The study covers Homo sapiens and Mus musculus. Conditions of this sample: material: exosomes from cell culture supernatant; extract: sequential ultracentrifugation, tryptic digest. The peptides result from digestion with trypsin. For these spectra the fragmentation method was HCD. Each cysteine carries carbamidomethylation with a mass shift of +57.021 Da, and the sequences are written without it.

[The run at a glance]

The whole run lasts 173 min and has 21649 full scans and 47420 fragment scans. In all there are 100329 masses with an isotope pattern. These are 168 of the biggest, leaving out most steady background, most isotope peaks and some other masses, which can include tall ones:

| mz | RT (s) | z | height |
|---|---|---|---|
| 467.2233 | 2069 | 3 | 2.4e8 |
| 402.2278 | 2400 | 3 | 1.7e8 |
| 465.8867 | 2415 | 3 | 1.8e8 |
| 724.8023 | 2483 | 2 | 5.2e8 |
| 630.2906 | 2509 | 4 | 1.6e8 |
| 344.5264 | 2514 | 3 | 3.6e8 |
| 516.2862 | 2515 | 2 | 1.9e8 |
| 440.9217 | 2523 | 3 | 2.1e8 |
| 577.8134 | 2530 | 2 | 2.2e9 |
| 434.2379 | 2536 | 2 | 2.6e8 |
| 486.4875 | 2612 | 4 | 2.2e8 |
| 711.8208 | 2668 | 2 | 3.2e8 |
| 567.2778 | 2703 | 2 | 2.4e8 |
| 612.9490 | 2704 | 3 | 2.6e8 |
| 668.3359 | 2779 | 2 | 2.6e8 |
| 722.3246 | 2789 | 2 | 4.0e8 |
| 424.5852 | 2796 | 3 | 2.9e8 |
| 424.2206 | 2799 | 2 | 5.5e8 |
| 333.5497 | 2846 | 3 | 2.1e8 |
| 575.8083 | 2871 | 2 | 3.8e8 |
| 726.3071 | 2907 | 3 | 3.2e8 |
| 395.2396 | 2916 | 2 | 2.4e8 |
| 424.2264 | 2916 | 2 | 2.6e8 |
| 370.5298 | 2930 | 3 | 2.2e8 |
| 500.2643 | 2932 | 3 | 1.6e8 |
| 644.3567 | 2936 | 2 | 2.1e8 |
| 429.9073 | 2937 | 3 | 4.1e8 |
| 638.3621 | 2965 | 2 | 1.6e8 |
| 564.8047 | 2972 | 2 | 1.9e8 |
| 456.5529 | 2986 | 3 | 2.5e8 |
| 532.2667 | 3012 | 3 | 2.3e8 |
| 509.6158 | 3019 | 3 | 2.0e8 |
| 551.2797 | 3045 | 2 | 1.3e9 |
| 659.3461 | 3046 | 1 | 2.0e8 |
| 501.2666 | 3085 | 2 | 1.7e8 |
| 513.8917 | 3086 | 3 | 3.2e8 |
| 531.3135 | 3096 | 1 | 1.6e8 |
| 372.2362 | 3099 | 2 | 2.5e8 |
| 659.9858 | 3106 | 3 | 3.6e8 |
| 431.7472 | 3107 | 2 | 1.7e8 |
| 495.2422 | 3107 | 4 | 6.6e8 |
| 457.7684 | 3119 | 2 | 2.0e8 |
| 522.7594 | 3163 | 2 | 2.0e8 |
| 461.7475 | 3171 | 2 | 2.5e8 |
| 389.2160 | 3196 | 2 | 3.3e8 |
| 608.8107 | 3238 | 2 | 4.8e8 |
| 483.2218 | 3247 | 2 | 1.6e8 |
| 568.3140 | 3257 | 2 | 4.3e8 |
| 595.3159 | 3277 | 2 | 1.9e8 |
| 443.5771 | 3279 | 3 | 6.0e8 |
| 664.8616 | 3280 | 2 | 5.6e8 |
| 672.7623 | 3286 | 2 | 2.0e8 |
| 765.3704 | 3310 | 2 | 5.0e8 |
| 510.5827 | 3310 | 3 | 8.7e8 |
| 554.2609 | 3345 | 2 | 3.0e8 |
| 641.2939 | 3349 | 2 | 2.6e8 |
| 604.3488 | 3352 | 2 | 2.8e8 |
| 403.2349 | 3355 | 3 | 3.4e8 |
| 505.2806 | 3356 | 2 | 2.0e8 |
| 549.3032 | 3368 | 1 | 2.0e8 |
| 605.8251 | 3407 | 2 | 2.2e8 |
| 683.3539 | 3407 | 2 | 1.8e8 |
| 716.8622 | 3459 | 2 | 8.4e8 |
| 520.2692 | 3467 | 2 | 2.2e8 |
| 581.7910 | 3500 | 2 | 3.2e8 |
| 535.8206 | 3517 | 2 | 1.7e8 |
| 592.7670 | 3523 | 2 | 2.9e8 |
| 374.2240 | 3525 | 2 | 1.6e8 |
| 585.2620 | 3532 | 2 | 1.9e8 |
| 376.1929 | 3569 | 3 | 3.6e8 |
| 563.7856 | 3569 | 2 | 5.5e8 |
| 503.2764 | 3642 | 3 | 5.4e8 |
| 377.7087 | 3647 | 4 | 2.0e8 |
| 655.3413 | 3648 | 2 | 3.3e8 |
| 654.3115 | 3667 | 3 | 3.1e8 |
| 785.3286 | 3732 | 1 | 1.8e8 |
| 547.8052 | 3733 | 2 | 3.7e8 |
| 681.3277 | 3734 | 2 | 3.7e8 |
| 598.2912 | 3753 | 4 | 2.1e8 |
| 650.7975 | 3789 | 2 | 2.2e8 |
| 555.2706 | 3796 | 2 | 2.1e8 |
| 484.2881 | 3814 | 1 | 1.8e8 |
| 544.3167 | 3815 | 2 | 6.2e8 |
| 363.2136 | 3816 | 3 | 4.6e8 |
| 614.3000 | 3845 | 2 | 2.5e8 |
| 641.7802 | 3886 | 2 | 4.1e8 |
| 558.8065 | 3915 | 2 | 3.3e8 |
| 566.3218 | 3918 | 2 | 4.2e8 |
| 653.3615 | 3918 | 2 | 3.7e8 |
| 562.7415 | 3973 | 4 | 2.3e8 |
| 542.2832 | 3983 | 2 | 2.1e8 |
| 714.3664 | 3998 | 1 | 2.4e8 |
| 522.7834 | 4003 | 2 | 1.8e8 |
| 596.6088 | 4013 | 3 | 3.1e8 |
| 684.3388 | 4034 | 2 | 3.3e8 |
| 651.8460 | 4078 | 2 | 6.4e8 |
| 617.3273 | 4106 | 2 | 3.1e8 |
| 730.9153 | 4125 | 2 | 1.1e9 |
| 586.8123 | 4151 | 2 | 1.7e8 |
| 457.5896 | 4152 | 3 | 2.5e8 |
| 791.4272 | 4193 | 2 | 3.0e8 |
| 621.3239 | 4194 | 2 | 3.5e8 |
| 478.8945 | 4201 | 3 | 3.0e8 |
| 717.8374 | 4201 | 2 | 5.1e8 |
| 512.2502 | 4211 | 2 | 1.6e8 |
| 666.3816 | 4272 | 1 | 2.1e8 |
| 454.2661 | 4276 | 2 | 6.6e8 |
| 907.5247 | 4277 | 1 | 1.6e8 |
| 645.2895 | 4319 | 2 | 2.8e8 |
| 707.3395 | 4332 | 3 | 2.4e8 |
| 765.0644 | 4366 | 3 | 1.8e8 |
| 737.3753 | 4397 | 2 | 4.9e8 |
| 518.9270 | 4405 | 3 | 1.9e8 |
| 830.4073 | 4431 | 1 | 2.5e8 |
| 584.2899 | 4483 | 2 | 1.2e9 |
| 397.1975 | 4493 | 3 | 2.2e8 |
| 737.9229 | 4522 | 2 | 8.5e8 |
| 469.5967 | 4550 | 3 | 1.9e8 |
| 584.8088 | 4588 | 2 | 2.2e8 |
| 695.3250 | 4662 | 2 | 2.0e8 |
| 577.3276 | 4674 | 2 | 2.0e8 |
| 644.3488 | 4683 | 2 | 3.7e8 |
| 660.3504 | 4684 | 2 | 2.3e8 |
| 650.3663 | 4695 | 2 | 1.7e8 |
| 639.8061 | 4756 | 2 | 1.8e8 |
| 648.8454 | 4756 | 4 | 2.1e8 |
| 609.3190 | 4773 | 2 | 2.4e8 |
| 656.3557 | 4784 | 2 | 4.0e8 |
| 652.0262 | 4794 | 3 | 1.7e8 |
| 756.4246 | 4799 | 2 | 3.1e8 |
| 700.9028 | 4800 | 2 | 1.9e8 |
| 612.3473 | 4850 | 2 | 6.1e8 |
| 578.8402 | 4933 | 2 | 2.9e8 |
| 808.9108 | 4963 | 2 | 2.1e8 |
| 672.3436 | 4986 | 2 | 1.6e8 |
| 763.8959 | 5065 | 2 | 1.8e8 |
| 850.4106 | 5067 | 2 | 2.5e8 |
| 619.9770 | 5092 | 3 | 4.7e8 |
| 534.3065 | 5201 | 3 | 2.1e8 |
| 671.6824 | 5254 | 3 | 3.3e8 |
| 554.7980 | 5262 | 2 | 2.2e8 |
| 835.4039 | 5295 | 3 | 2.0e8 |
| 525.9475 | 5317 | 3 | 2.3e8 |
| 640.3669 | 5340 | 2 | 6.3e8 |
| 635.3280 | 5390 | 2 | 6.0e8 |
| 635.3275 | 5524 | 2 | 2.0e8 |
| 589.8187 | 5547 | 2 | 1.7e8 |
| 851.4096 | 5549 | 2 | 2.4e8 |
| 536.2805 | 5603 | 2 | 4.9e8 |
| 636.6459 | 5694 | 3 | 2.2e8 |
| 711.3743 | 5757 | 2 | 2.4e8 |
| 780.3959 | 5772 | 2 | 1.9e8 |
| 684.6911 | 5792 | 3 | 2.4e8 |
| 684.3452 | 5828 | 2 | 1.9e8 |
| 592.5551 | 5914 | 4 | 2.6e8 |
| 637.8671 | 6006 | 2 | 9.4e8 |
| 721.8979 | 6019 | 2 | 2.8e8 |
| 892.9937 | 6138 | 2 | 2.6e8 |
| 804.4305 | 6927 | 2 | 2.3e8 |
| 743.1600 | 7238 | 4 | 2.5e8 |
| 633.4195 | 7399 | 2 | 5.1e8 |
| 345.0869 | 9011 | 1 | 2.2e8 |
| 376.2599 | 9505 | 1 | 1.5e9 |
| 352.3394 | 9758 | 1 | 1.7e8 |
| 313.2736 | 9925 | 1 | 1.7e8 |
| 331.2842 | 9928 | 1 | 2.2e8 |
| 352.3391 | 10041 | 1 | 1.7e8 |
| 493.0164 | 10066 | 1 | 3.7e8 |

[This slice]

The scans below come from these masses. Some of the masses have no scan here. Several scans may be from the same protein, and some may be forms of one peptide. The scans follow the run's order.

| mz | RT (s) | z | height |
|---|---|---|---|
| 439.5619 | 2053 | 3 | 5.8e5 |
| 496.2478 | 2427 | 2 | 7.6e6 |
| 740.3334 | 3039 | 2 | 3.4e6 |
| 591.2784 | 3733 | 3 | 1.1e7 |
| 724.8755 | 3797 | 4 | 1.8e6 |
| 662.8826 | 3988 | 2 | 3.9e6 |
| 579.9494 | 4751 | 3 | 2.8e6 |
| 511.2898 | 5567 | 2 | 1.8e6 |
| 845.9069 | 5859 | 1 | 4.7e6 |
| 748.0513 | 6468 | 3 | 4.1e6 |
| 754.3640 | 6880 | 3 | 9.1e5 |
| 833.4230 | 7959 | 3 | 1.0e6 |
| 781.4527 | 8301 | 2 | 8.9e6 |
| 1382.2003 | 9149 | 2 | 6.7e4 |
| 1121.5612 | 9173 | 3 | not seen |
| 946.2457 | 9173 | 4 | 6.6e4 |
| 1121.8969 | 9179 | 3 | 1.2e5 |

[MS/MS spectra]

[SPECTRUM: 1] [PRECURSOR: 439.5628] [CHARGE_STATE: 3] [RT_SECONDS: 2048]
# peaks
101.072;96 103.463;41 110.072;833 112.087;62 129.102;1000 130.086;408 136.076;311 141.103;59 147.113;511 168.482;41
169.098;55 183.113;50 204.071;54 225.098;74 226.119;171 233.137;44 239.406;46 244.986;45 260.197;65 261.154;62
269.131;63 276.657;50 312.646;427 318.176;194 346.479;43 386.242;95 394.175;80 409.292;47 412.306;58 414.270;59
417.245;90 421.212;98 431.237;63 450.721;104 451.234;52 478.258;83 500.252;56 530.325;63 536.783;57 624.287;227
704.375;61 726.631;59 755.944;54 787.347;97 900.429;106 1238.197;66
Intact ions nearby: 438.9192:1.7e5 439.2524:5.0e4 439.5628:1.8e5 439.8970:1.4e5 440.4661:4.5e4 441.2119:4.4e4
Call: SHRQDYLVGNK
Confidence in the match: secure, 99%
Alternative assignments: none
Source protein: Glutathione S-transferase A5 (GSTA5, Q7RTV2)
Fragment annotation:
ion	m/z
y1	147.113
y2	261.154
y3	318.176
y4	417.245
y5	530.325
b2	225.098
b5	624.287
b5^2+	312.646
b6	787.347
b6^2+	394.175
b7	900.429
b7^2+	450.721
b8^2+	500.252
y1-18	129.102
y1-17	130.086
immonium Q	101.072
immonium H	110.072
immonium R-17	112.087
immonium Y	136.076

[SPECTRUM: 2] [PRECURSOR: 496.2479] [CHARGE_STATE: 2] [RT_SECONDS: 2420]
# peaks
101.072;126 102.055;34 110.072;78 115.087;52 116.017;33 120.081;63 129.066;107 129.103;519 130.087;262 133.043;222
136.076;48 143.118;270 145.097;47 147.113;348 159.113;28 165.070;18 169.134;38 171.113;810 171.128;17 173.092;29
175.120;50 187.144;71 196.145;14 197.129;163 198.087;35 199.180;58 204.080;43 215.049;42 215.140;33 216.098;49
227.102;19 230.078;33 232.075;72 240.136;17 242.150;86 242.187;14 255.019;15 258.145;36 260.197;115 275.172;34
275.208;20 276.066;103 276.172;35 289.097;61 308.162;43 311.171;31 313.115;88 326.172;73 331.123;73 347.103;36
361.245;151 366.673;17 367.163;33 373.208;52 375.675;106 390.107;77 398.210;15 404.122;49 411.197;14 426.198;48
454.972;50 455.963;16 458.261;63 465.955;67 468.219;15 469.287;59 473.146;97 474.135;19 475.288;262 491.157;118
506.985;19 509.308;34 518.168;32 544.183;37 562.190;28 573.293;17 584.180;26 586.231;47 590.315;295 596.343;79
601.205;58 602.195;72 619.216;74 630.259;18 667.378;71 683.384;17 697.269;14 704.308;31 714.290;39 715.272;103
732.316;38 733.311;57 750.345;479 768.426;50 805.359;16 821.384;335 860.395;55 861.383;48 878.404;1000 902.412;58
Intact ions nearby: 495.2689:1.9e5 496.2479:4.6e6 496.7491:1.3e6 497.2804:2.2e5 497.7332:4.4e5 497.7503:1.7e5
Call: LGACNDTLK
Confidence in the match: secure, 98%
Alternative assignments: none
Source protein: Antithrombin-III (Serpinc1, P32261, Mus musculus)
Fragment annotation:
ion	m/z
y1	147.113
y2	260.197
y3	361.245
y5	590.315
y6	750.345
y6^2+	375.675
y7	821.384
y7^2+	411.197
y8	878.404
b2	171.113
b3	242.150
y1-18	129.103
y1-17	130.087
y2-18	242.187
y4-18	458.261
y5-17	573.293
y6-18^2+	366.673
y6-17^2+	367.163
y8-18	860.395
y8-17	861.383
b7-18	714.290
b7-17	715.272
a2	143.118
int GA-28	101.072
int GA	129.066
int TL-28	187.144
int TL-18	197.129
int AC-28	204.080
int TL	215.140
int ND	230.078
int AC	232.075
int GAC	289.097
int NDT-18	313.115
int NDT	331.123
int CND	390.107
int CNDT	491.157
immonium C(cam)	133.043

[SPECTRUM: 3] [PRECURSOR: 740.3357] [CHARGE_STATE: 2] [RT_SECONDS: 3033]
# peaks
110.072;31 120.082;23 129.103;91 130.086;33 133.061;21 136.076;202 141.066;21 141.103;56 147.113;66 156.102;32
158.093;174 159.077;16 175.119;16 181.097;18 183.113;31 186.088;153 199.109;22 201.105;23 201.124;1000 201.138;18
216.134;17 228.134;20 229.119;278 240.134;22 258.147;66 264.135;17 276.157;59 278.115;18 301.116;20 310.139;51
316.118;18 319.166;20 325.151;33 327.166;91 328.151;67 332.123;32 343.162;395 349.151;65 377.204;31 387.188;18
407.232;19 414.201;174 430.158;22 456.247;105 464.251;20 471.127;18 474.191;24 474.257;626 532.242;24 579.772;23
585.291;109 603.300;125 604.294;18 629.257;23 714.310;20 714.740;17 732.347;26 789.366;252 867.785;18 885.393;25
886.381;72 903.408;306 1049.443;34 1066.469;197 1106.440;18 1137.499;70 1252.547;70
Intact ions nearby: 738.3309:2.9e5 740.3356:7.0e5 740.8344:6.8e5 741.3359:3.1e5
Call: DINAYNGET[Formyl]PTEK
Confidence in the match: probable, 90%
Alternative assignments: none
Source protein: Peroxiredoxin-6 (Prdx6, O08709, Mus musculus)
Fragment annotation:
ion	m/z
y1	147.113
y2	276.157
y3	377.204
y4	474.257
y5	603.300
y6	732.347
y7	789.366
y8	903.408
y9	1066.469
y10	1137.499
b2	229.119
b3	343.162
b4	414.201
y1-18	129.103
y1-17	130.086
y2-18	258.147
y4-18	456.247
y5-18	585.291
y8-18	885.393
y8-17	886.381
y9-17	1049.443
b3-18	325.151
a2	201.124
int NA-28	158.093
int PT-18	181.097
int NA	186.088
int PT	199.109
int IN	228.134
int YN	278.115
int NGE	301.116
int T[Formyl]PT-18	310.139
int GET[Formyl]	316.118
int T[Formyl]PT	328.151
int NAY	349.151
int NGET[Formyl]	430.158
immonium Y	136.076

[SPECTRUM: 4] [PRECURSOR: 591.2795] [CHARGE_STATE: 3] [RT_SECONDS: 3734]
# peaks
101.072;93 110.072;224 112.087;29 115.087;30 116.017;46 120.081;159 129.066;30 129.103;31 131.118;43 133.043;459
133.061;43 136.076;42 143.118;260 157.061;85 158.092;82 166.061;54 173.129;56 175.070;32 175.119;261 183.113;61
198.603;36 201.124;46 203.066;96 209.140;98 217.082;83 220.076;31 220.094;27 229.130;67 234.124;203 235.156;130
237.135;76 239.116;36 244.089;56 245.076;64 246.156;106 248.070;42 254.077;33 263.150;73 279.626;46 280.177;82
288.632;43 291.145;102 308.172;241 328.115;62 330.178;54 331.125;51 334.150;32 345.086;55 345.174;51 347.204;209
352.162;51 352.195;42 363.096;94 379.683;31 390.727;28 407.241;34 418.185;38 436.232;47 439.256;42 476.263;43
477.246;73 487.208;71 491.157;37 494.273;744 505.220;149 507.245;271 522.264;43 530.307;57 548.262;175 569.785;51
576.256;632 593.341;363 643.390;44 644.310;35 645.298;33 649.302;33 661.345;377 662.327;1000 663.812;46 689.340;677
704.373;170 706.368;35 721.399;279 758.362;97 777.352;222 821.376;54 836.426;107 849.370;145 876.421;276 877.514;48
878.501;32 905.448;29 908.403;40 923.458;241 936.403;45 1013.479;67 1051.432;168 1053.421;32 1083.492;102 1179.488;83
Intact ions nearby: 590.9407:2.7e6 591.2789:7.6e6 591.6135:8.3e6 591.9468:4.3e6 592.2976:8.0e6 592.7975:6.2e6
Call: RTCSALCSGQVFTQ[Deamidated]R
Confidence in the match: favoured, 65%
Alternative assignments: RTCSALCSGQ[Deamidated]VFTQR (outside chance, 30%)
Source protein: Mannan-binding lectin serine protease 2 (MASP2, O00187)
Fragment annotation for the leading candidate:
ion	m/z
y1	175.119
y7	836.426
y8	923.458
y9	1083.492
b3	418.185
b4	505.220
b5	576.256
b5^2+	288.632
b6	689.340
b6^2+	345.174
b7	849.370
b8	936.403
y1-17	158.092
y8-18	905.448
b4-18	487.208
b5-18^2+	279.626
a5	548.262
a6	661.345
a7	821.376
a8	908.403
immonium Q	101.072
immonium R-17	112.087
immonium F	120.081
immonium C(cam)	133.043

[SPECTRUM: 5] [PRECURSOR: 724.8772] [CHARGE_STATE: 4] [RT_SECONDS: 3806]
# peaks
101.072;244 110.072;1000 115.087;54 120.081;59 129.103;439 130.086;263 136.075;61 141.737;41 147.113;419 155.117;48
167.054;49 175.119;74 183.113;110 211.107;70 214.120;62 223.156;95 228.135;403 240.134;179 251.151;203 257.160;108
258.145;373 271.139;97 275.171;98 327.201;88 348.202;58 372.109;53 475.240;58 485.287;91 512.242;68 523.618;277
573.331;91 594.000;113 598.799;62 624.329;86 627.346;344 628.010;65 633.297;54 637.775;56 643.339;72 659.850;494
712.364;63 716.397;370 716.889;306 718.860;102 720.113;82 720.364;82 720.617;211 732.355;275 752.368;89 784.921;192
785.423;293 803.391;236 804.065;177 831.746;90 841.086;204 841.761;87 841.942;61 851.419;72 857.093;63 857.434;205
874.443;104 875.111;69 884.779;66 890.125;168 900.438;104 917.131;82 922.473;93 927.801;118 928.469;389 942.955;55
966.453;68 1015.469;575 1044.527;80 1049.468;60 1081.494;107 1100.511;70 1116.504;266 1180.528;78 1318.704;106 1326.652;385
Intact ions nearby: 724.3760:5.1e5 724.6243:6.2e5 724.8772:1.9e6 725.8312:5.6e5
Call: INVMNRGDDTPLHLAASHGHRDIVQK at M+2
Confidence in the match: secure, 99%
Alternative assignments: none
Source protein: Scaffold protein ILK (ILK, Q13418)
Fragment annotation:
ion	m/z
y1	147.113
y2	275.171
y11^2+	624.329
y12	1318.704
y12^2+	659.850
y13^2+	716.397
y14^2+	784.921
y14^3+	523.618
y17^3+	627.346
y25^3+	927.801
b2	228.135
b3	327.201
b7	785.423
b8	900.438
b9	1015.469
b10	1116.504
b12	1326.652
b13^2+	732.355
b22^3+	803.391
b23^3+	841.086
y1-18	129.103
y1-17	130.086
y2-18	257.160
y2-17	258.145
b2-17	211.107
b16-17^2+	851.419
prec-17^4+	720.113
int NV	214.120
int LH-28	223.156
int LH	251.151
int PLH	348.202
immonium Q	101.072
immonium H	110.072
prec-17^4+ isotope	720.364
prec-17^4+ 2nd isotope	720.617

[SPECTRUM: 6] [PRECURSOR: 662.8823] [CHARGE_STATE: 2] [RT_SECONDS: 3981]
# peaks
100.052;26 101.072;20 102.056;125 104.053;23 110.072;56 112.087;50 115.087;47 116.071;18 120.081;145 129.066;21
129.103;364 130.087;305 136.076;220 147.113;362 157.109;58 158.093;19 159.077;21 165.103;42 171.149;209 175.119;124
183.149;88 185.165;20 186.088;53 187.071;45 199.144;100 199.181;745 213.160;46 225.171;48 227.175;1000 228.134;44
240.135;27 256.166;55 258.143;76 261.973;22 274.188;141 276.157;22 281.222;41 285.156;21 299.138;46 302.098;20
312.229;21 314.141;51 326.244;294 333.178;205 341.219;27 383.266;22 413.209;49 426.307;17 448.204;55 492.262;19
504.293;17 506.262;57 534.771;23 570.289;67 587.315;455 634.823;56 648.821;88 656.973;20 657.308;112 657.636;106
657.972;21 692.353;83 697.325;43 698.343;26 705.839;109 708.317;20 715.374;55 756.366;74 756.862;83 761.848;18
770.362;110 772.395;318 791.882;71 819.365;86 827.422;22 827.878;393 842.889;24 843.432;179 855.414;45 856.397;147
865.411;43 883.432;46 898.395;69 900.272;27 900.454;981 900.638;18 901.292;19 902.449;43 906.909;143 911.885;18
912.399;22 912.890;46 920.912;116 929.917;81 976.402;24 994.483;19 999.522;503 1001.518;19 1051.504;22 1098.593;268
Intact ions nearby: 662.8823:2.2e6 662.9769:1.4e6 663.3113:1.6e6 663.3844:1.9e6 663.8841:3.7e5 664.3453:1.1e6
Call: LIVVGAGQPSEVR
Confidence in the match: secure, 99%
Alternative assignments: none
Source protein: Neurobeachin-like protein 2 (Nbeal2, Q6ZQA0, Mus musculus)
Fragment annotation:
ion	m/z
y1	175.119
y2	274.188
y5	587.315
y6	715.374
y7	772.395
y8	843.432
y9	900.454
y10	999.522
y11	1098.593
b2	227.175
b3	326.244
y1-18	157.109
y1-17	158.093
y5-17	570.289
y6-17	698.343
y9-17	883.432
a2	199.181
int GA	129.066
int VV-28	171.149
int IV-28	185.165
int GQ	186.088
int VV	199.144
int IV	213.160
int VGA	228.134
int VVG	256.166
int VGAG	285.156
int IVV	312.229
immonium Q	101.072
immonium E	102.056
immonium R-17	112.087

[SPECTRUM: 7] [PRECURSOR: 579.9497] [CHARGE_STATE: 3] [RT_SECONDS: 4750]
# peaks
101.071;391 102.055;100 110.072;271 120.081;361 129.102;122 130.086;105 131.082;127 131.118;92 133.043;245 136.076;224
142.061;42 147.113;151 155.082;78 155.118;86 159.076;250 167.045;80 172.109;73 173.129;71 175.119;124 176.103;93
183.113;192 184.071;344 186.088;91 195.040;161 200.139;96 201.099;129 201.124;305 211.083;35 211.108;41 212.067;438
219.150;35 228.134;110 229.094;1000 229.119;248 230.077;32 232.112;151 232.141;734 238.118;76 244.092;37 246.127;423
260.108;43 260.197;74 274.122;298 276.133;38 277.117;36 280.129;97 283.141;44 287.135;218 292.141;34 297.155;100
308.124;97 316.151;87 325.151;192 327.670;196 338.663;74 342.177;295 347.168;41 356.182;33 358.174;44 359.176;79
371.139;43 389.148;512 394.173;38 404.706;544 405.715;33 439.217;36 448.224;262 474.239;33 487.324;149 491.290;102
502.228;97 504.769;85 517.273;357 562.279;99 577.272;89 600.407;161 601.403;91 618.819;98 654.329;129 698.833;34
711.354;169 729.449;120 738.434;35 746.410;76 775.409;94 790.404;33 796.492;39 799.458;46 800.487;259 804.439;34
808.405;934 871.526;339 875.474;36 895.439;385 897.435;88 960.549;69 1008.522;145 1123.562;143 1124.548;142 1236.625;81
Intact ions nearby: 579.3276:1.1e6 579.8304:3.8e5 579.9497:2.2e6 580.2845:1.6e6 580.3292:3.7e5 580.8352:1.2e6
Call: NNICLDLSPGHGLDGR
Confidence in the match: secure, 99%
Alternative assignments: none
Source protein: Neurobeachin-like protein 2 (Nbeal2, Q6ZQA0, Mus musculus)
Fragment annotation:
ion	m/z
y1	175.119
y2	232.141
y3	347.168
y5	517.273
y6	654.329
y6^2+	327.670
y7	711.354
y7^2+	356.182
y8	808.405
y8^2+	404.706
y9	895.439
y9^2+	448.224
y10	1008.522
y10^2+	504.769
y11	1123.562
y11^2+	562.279
y12	1236.625
y12^2+	618.819
y13^2+	698.833
b2	229.094
b3	342.177
y8-18	790.404
y9-18^2+	439.217
b2-18	211.083
b2-17	212.067
b3-17	325.151
a2	201.099
int PG	155.082
int LS-28	173.129
int LS-18	183.113
int NI-28	200.139
int LS	201.124
int NI	228.134
int LD	229.119
int IC-28	246.127
int IC	274.122
int PGH	292.141
int DLS	316.151
int CLD	389.148
int PGHGLD	577.272
immonium H	110.072
immonium C(cam)	133.043
Likely co-fragmented peptide: TGQAAELGGLLK (2+), giving y1 147.113, b2 159.076, y2 260.197, b3 287.135, b4 358.174, y5 487.324, y6 600.407, y7 729.449, y8 800.487, y9 871.526

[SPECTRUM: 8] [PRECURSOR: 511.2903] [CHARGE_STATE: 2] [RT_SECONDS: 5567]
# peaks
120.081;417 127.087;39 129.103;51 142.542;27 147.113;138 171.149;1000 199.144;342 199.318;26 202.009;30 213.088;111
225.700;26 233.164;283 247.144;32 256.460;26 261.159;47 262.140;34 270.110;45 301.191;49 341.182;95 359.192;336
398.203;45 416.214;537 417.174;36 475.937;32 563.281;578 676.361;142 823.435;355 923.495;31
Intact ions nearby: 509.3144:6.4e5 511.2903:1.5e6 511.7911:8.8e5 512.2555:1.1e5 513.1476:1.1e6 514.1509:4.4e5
Call: VVFIFGPDK
Confidence in the match: secure, 99%
Alternative assignments: none
Source protein: Peroxiredoxin-6 (Prdx6, O08709, Mus musculus)
Fragment annotation:
ion	m/z
y1	147.113
y2	262.140
y3	359.192
y4	416.214
y5	563.281
y6	676.361
y7	823.435
b2	199.144
y1-18	129.103
y3-18	341.182
y4-18	398.203
a2	171.149
int PD	213.088
int FI-28	233.164
int VF	247.144
int FI	261.159
int GPD	270.110
int FGPD	417.174
immonium F	120.081

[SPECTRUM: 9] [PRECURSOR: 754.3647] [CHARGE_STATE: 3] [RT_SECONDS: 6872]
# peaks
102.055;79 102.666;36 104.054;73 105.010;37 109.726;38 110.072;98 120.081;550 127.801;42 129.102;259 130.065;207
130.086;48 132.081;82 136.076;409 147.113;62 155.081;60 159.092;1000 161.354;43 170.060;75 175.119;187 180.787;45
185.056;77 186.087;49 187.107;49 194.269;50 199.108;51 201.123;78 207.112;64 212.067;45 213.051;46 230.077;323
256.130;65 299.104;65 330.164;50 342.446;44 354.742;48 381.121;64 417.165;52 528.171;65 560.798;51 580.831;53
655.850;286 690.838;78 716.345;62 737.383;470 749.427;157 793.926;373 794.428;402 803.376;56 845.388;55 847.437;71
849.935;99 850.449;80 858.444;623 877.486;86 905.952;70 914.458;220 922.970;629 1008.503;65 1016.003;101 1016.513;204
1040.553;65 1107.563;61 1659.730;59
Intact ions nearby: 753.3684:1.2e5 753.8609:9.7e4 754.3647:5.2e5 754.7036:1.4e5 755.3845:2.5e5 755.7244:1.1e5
Call: DNWEELYNRYQGGFLISR at M+1
Confidence in the match: secure, 99%
Alternative assignments: none
Source protein: Puromycin-sensitive aminopeptidase (NPEPPS, P55786)
Fragment annotation:
ion	m/z
y1	175.119
y7	749.427
y8	877.486
y9	1040.553
y11^2+	655.850
y12^2+	737.383
y13^2+	793.926
y14^2+	858.444
y15^2+	922.970
y16^2+	1016.003
b2	230.077
y14-17^2+	849.935
y15-17^2+	914.458
b2-18	212.067
b2-17	213.051
b4-17	528.171
int QG	186.087
int IS	201.123
immonium E	102.055
immonium F	120.081
immonium Y	136.076
immonium W	159.092
y13^2+ isotope	794.428
y16^2+ isotope	1016.513

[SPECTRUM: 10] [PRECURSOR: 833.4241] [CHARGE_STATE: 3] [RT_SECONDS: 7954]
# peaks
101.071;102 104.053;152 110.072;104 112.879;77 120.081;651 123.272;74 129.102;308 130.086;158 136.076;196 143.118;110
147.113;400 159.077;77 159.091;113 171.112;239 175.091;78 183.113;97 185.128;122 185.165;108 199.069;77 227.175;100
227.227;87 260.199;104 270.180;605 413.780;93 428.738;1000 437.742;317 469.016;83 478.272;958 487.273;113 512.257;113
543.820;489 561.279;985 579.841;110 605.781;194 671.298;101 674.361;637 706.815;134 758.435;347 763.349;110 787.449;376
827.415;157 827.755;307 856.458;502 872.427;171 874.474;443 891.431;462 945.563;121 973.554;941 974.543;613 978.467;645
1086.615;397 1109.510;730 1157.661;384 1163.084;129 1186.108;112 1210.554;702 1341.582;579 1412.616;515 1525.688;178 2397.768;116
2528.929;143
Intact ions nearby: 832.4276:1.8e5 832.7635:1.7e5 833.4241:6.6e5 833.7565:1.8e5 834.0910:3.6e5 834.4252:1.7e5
Call: RFAADIISVLAMTMSGERECLK
Confidence in the match: secure, 99%
Alternative assignments: none
Source protein: 26S proteasome non-ATPase regulatory subunit 2 (PSMD2, Q13200)
Fragment annotation:
ion	m/z
y1	147.113
y2	260.199
y7	891.431
y8	978.467
y9	1109.510
y10	1210.554
y10^2+	605.781
y11	1341.582
y11^2+	671.298
y12	1412.616
y12^2+	706.815
y13	1525.688
y13^2+	763.349
b5	561.279
b6	674.361
b7	787.449
b8	874.474
b8^2+	437.742
b9	973.554
b9^2+	487.273
b10	1086.615
b10^2+	543.820
b11	1157.661
y1-18	129.102
y1-17	130.086
y21-17^2+	1163.084
b8-18	856.458
b8-18^2+	428.738
b9-18^2+	478.272
prec-18^3+	827.415
prec-17^3+	827.755
int LA	185.128
int II	227.175
immonium M	104.053
immonium F	120.081

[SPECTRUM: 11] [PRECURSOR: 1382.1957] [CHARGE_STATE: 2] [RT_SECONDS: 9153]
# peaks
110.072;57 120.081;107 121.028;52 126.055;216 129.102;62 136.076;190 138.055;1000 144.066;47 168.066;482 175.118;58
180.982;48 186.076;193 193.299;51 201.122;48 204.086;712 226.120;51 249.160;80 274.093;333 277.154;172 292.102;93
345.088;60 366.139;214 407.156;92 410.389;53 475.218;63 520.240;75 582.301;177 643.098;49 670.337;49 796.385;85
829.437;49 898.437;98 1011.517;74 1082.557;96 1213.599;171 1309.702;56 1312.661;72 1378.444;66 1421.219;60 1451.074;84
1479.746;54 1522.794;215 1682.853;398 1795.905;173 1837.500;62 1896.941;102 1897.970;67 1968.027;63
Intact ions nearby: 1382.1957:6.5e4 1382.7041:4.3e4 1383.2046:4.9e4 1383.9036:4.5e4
Call: YLYDQLATICPIVMALSAASPFYR
Confidence in the match: secure, 99%
Alternative assignments: none
Source protein: Glutamate--cysteine ligase catalytic subunit (Gclc, P97494, Mus musculus)
Fragment annotation:
ion	m/z
y1	175.118
y4	582.301
y8	898.437
y9	1011.517
y10	1082.557
y11	1213.599
y12	1312.661
y14	1522.794
y15	1682.853
y16	1795.905
y17	1896.941
y18	1968.027
b2	277.154
b6	796.385
a2	249.160
int YDQ	407.156
int LYDQ	520.240
immonium F	120.081
immonium Y	136.076

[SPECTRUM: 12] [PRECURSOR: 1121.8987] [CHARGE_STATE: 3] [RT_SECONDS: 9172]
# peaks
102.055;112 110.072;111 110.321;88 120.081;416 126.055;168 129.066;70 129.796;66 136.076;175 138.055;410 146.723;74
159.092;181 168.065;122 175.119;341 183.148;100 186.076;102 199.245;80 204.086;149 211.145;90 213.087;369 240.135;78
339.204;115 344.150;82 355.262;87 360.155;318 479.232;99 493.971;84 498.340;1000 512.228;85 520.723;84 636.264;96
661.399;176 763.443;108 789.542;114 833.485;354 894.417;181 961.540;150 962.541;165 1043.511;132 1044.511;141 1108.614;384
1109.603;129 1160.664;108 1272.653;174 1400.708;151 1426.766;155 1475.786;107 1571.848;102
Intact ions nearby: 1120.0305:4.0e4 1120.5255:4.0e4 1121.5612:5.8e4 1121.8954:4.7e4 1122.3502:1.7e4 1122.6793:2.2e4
Call: FPAAVVVEDDLEVAPDFFEYFQATYPLLR at M+2
Confidence in the match: probable, 90%
Alternative assignments: none
Source protein: Alpha-1,3-mannosyl-glycoprotein 2-beta-N-acetylglucosaminyltransferase (Mgat1, P27808, Mus musculus)
Fragment annotation:
ion	m/z
y1	175.119
y4	498.340
y5	661.399
y7	833.485
y8	961.540
y9	1108.614
y11	1400.708
b10	1043.511
int PL-28	183.148
int PL	211.145
int PD	213.087
int PAA	240.135
int PAAV	339.204
int PDF	360.155
int PDFFE	636.264
immonium E	102.055
immonium F	120.081
immonium Y	136.076
y8 isotope	962.541
b10 isotope	1044.511

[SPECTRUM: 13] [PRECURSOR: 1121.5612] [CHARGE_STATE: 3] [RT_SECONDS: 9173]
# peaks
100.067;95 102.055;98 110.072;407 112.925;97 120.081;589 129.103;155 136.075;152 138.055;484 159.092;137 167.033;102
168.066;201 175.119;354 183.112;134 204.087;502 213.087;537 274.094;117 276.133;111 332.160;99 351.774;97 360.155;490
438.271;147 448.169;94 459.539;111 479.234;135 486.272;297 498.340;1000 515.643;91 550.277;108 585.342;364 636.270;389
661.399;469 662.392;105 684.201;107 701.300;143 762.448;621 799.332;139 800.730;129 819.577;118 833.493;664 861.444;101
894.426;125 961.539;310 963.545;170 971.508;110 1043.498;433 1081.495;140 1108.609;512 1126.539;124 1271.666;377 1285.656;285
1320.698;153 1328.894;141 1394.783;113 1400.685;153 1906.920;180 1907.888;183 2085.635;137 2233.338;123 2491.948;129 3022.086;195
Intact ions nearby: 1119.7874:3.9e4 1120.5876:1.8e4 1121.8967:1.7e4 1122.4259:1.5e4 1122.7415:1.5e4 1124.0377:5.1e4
Call: FPAAVVVEDDLEVAPDFFEYFQATYPLLR at M+1
Confidence in the match: probable, 90%
Alternative assignments: none
Source protein: Alpha-1,3-mannosyl-glycoprotein 2-beta-N-acetylglucosaminyltransferase (Mgat1, P27808, Mus musculus)
Fragment annotation:
ion	m/z
y1	175.119
y4	498.340
y5	661.399
y6	762.448
y7	833.493
y8	961.539
y9	1108.609
y10	1271.666
y15	1906.920
b5	486.272
b6	585.342
b10	1043.498
b12	1285.656
int PD	213.087
int FQ	276.133
int PDF	360.155
int PAAVV	438.271
int PDFFEY	799.332
immonium E	102.055
immonium F	120.081
immonium Y	136.075

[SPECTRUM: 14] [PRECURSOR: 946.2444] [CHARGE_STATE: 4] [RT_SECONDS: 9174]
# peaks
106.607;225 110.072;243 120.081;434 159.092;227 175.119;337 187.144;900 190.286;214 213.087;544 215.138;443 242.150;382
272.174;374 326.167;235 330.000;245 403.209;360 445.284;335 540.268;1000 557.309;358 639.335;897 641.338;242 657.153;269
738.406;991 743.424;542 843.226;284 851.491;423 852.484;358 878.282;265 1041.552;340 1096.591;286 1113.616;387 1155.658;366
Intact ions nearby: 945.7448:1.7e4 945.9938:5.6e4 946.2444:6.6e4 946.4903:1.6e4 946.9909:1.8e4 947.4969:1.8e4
Call: SLAKVEQELTPELLQEWLDELSETM[Oxidation]LVVHMPR at M+2
Confidence in the match: uncertain, 45%
Alternative assignments: SLAKVEQELTPELLQEW[Oxidation]LDELSETMLVVHMPR at M+2 (outside chance, 10%)
Source protein: Antithrombin-III (Serpinc1, P32261, Mus musculus), if the peptide is right
Fragment annotation for the leading candidate:
ion	m/z
y1	175.119
y2	272.174
y3	403.209
y4	540.268
y5	639.335
y6	738.406
y7	851.491
immonium H	110.072
immonium W	159.092

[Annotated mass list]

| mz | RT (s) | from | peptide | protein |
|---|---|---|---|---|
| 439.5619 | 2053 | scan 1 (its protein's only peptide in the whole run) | SHRQDYLVGNK | GSTA5 (rests on one peptide) |
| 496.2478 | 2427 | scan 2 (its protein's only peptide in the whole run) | LGACNDTLK | Serpinc1 (rests on one peptide) |
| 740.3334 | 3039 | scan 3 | DINAYNGET[Formyl]PTEK | Prdx6 |
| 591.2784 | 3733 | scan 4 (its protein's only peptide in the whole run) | RTCSALCSGQVFTQ[Deamidated]R (site uncertain) | MASP2 (rests on one peptide) |
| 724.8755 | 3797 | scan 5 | INVMNRGDDTPLHLAASHGHRDIVQK at M+2 | ILK |
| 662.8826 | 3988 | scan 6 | LIVVGAGQPSEVR | Nbeal2 |
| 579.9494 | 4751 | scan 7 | NNICLDLSPGHGLDGR | Nbeal2 |
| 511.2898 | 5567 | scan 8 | VVFIFGPDK | Prdx6 |
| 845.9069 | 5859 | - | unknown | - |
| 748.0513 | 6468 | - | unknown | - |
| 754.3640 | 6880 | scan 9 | DNWEELYNRYQGGFLISR at M+1 | NPEPPS |
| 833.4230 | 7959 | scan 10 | RFAADIISVLAMTMSGERECLK | PSMD2 |
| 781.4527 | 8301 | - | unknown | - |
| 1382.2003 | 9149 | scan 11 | YLYDQLATICPIVMALSAASPFYR | Gclc |
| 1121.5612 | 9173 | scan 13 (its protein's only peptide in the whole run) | FPAAVVVEDDLEVAPDFFEYFQATYPLLR at M+1 | Mgat1 (rests on one peptide) |
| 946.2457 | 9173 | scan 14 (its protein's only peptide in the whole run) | SLAKVEQELTPELLQEWLDELSETM[Oxidation]LVVHMPR at M+2 (only a guess) | Serpinc1, if the peptide is right (rests on one peptide) |
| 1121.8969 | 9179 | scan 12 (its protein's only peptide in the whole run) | FPAAVVVEDDLEVAPDFFEYFQATYPLLR at M+2 | Mgat1 (rests on one peptide) |

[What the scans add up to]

- Scans 3 and 8: 2 peptides of Peroxiredoxin-6 (Prdx6, O08709, Mus musculus). These scans cover residues 85-97 and 133-141 of its 224 residues.
- Scans 6 and 7: 2 peptides of Neurobeachin-like protein 2 (Nbeal2, Q6ZQA0, Mus musculus). These scans cover residues 855-870 and 2699-2711 of its 2742 residues.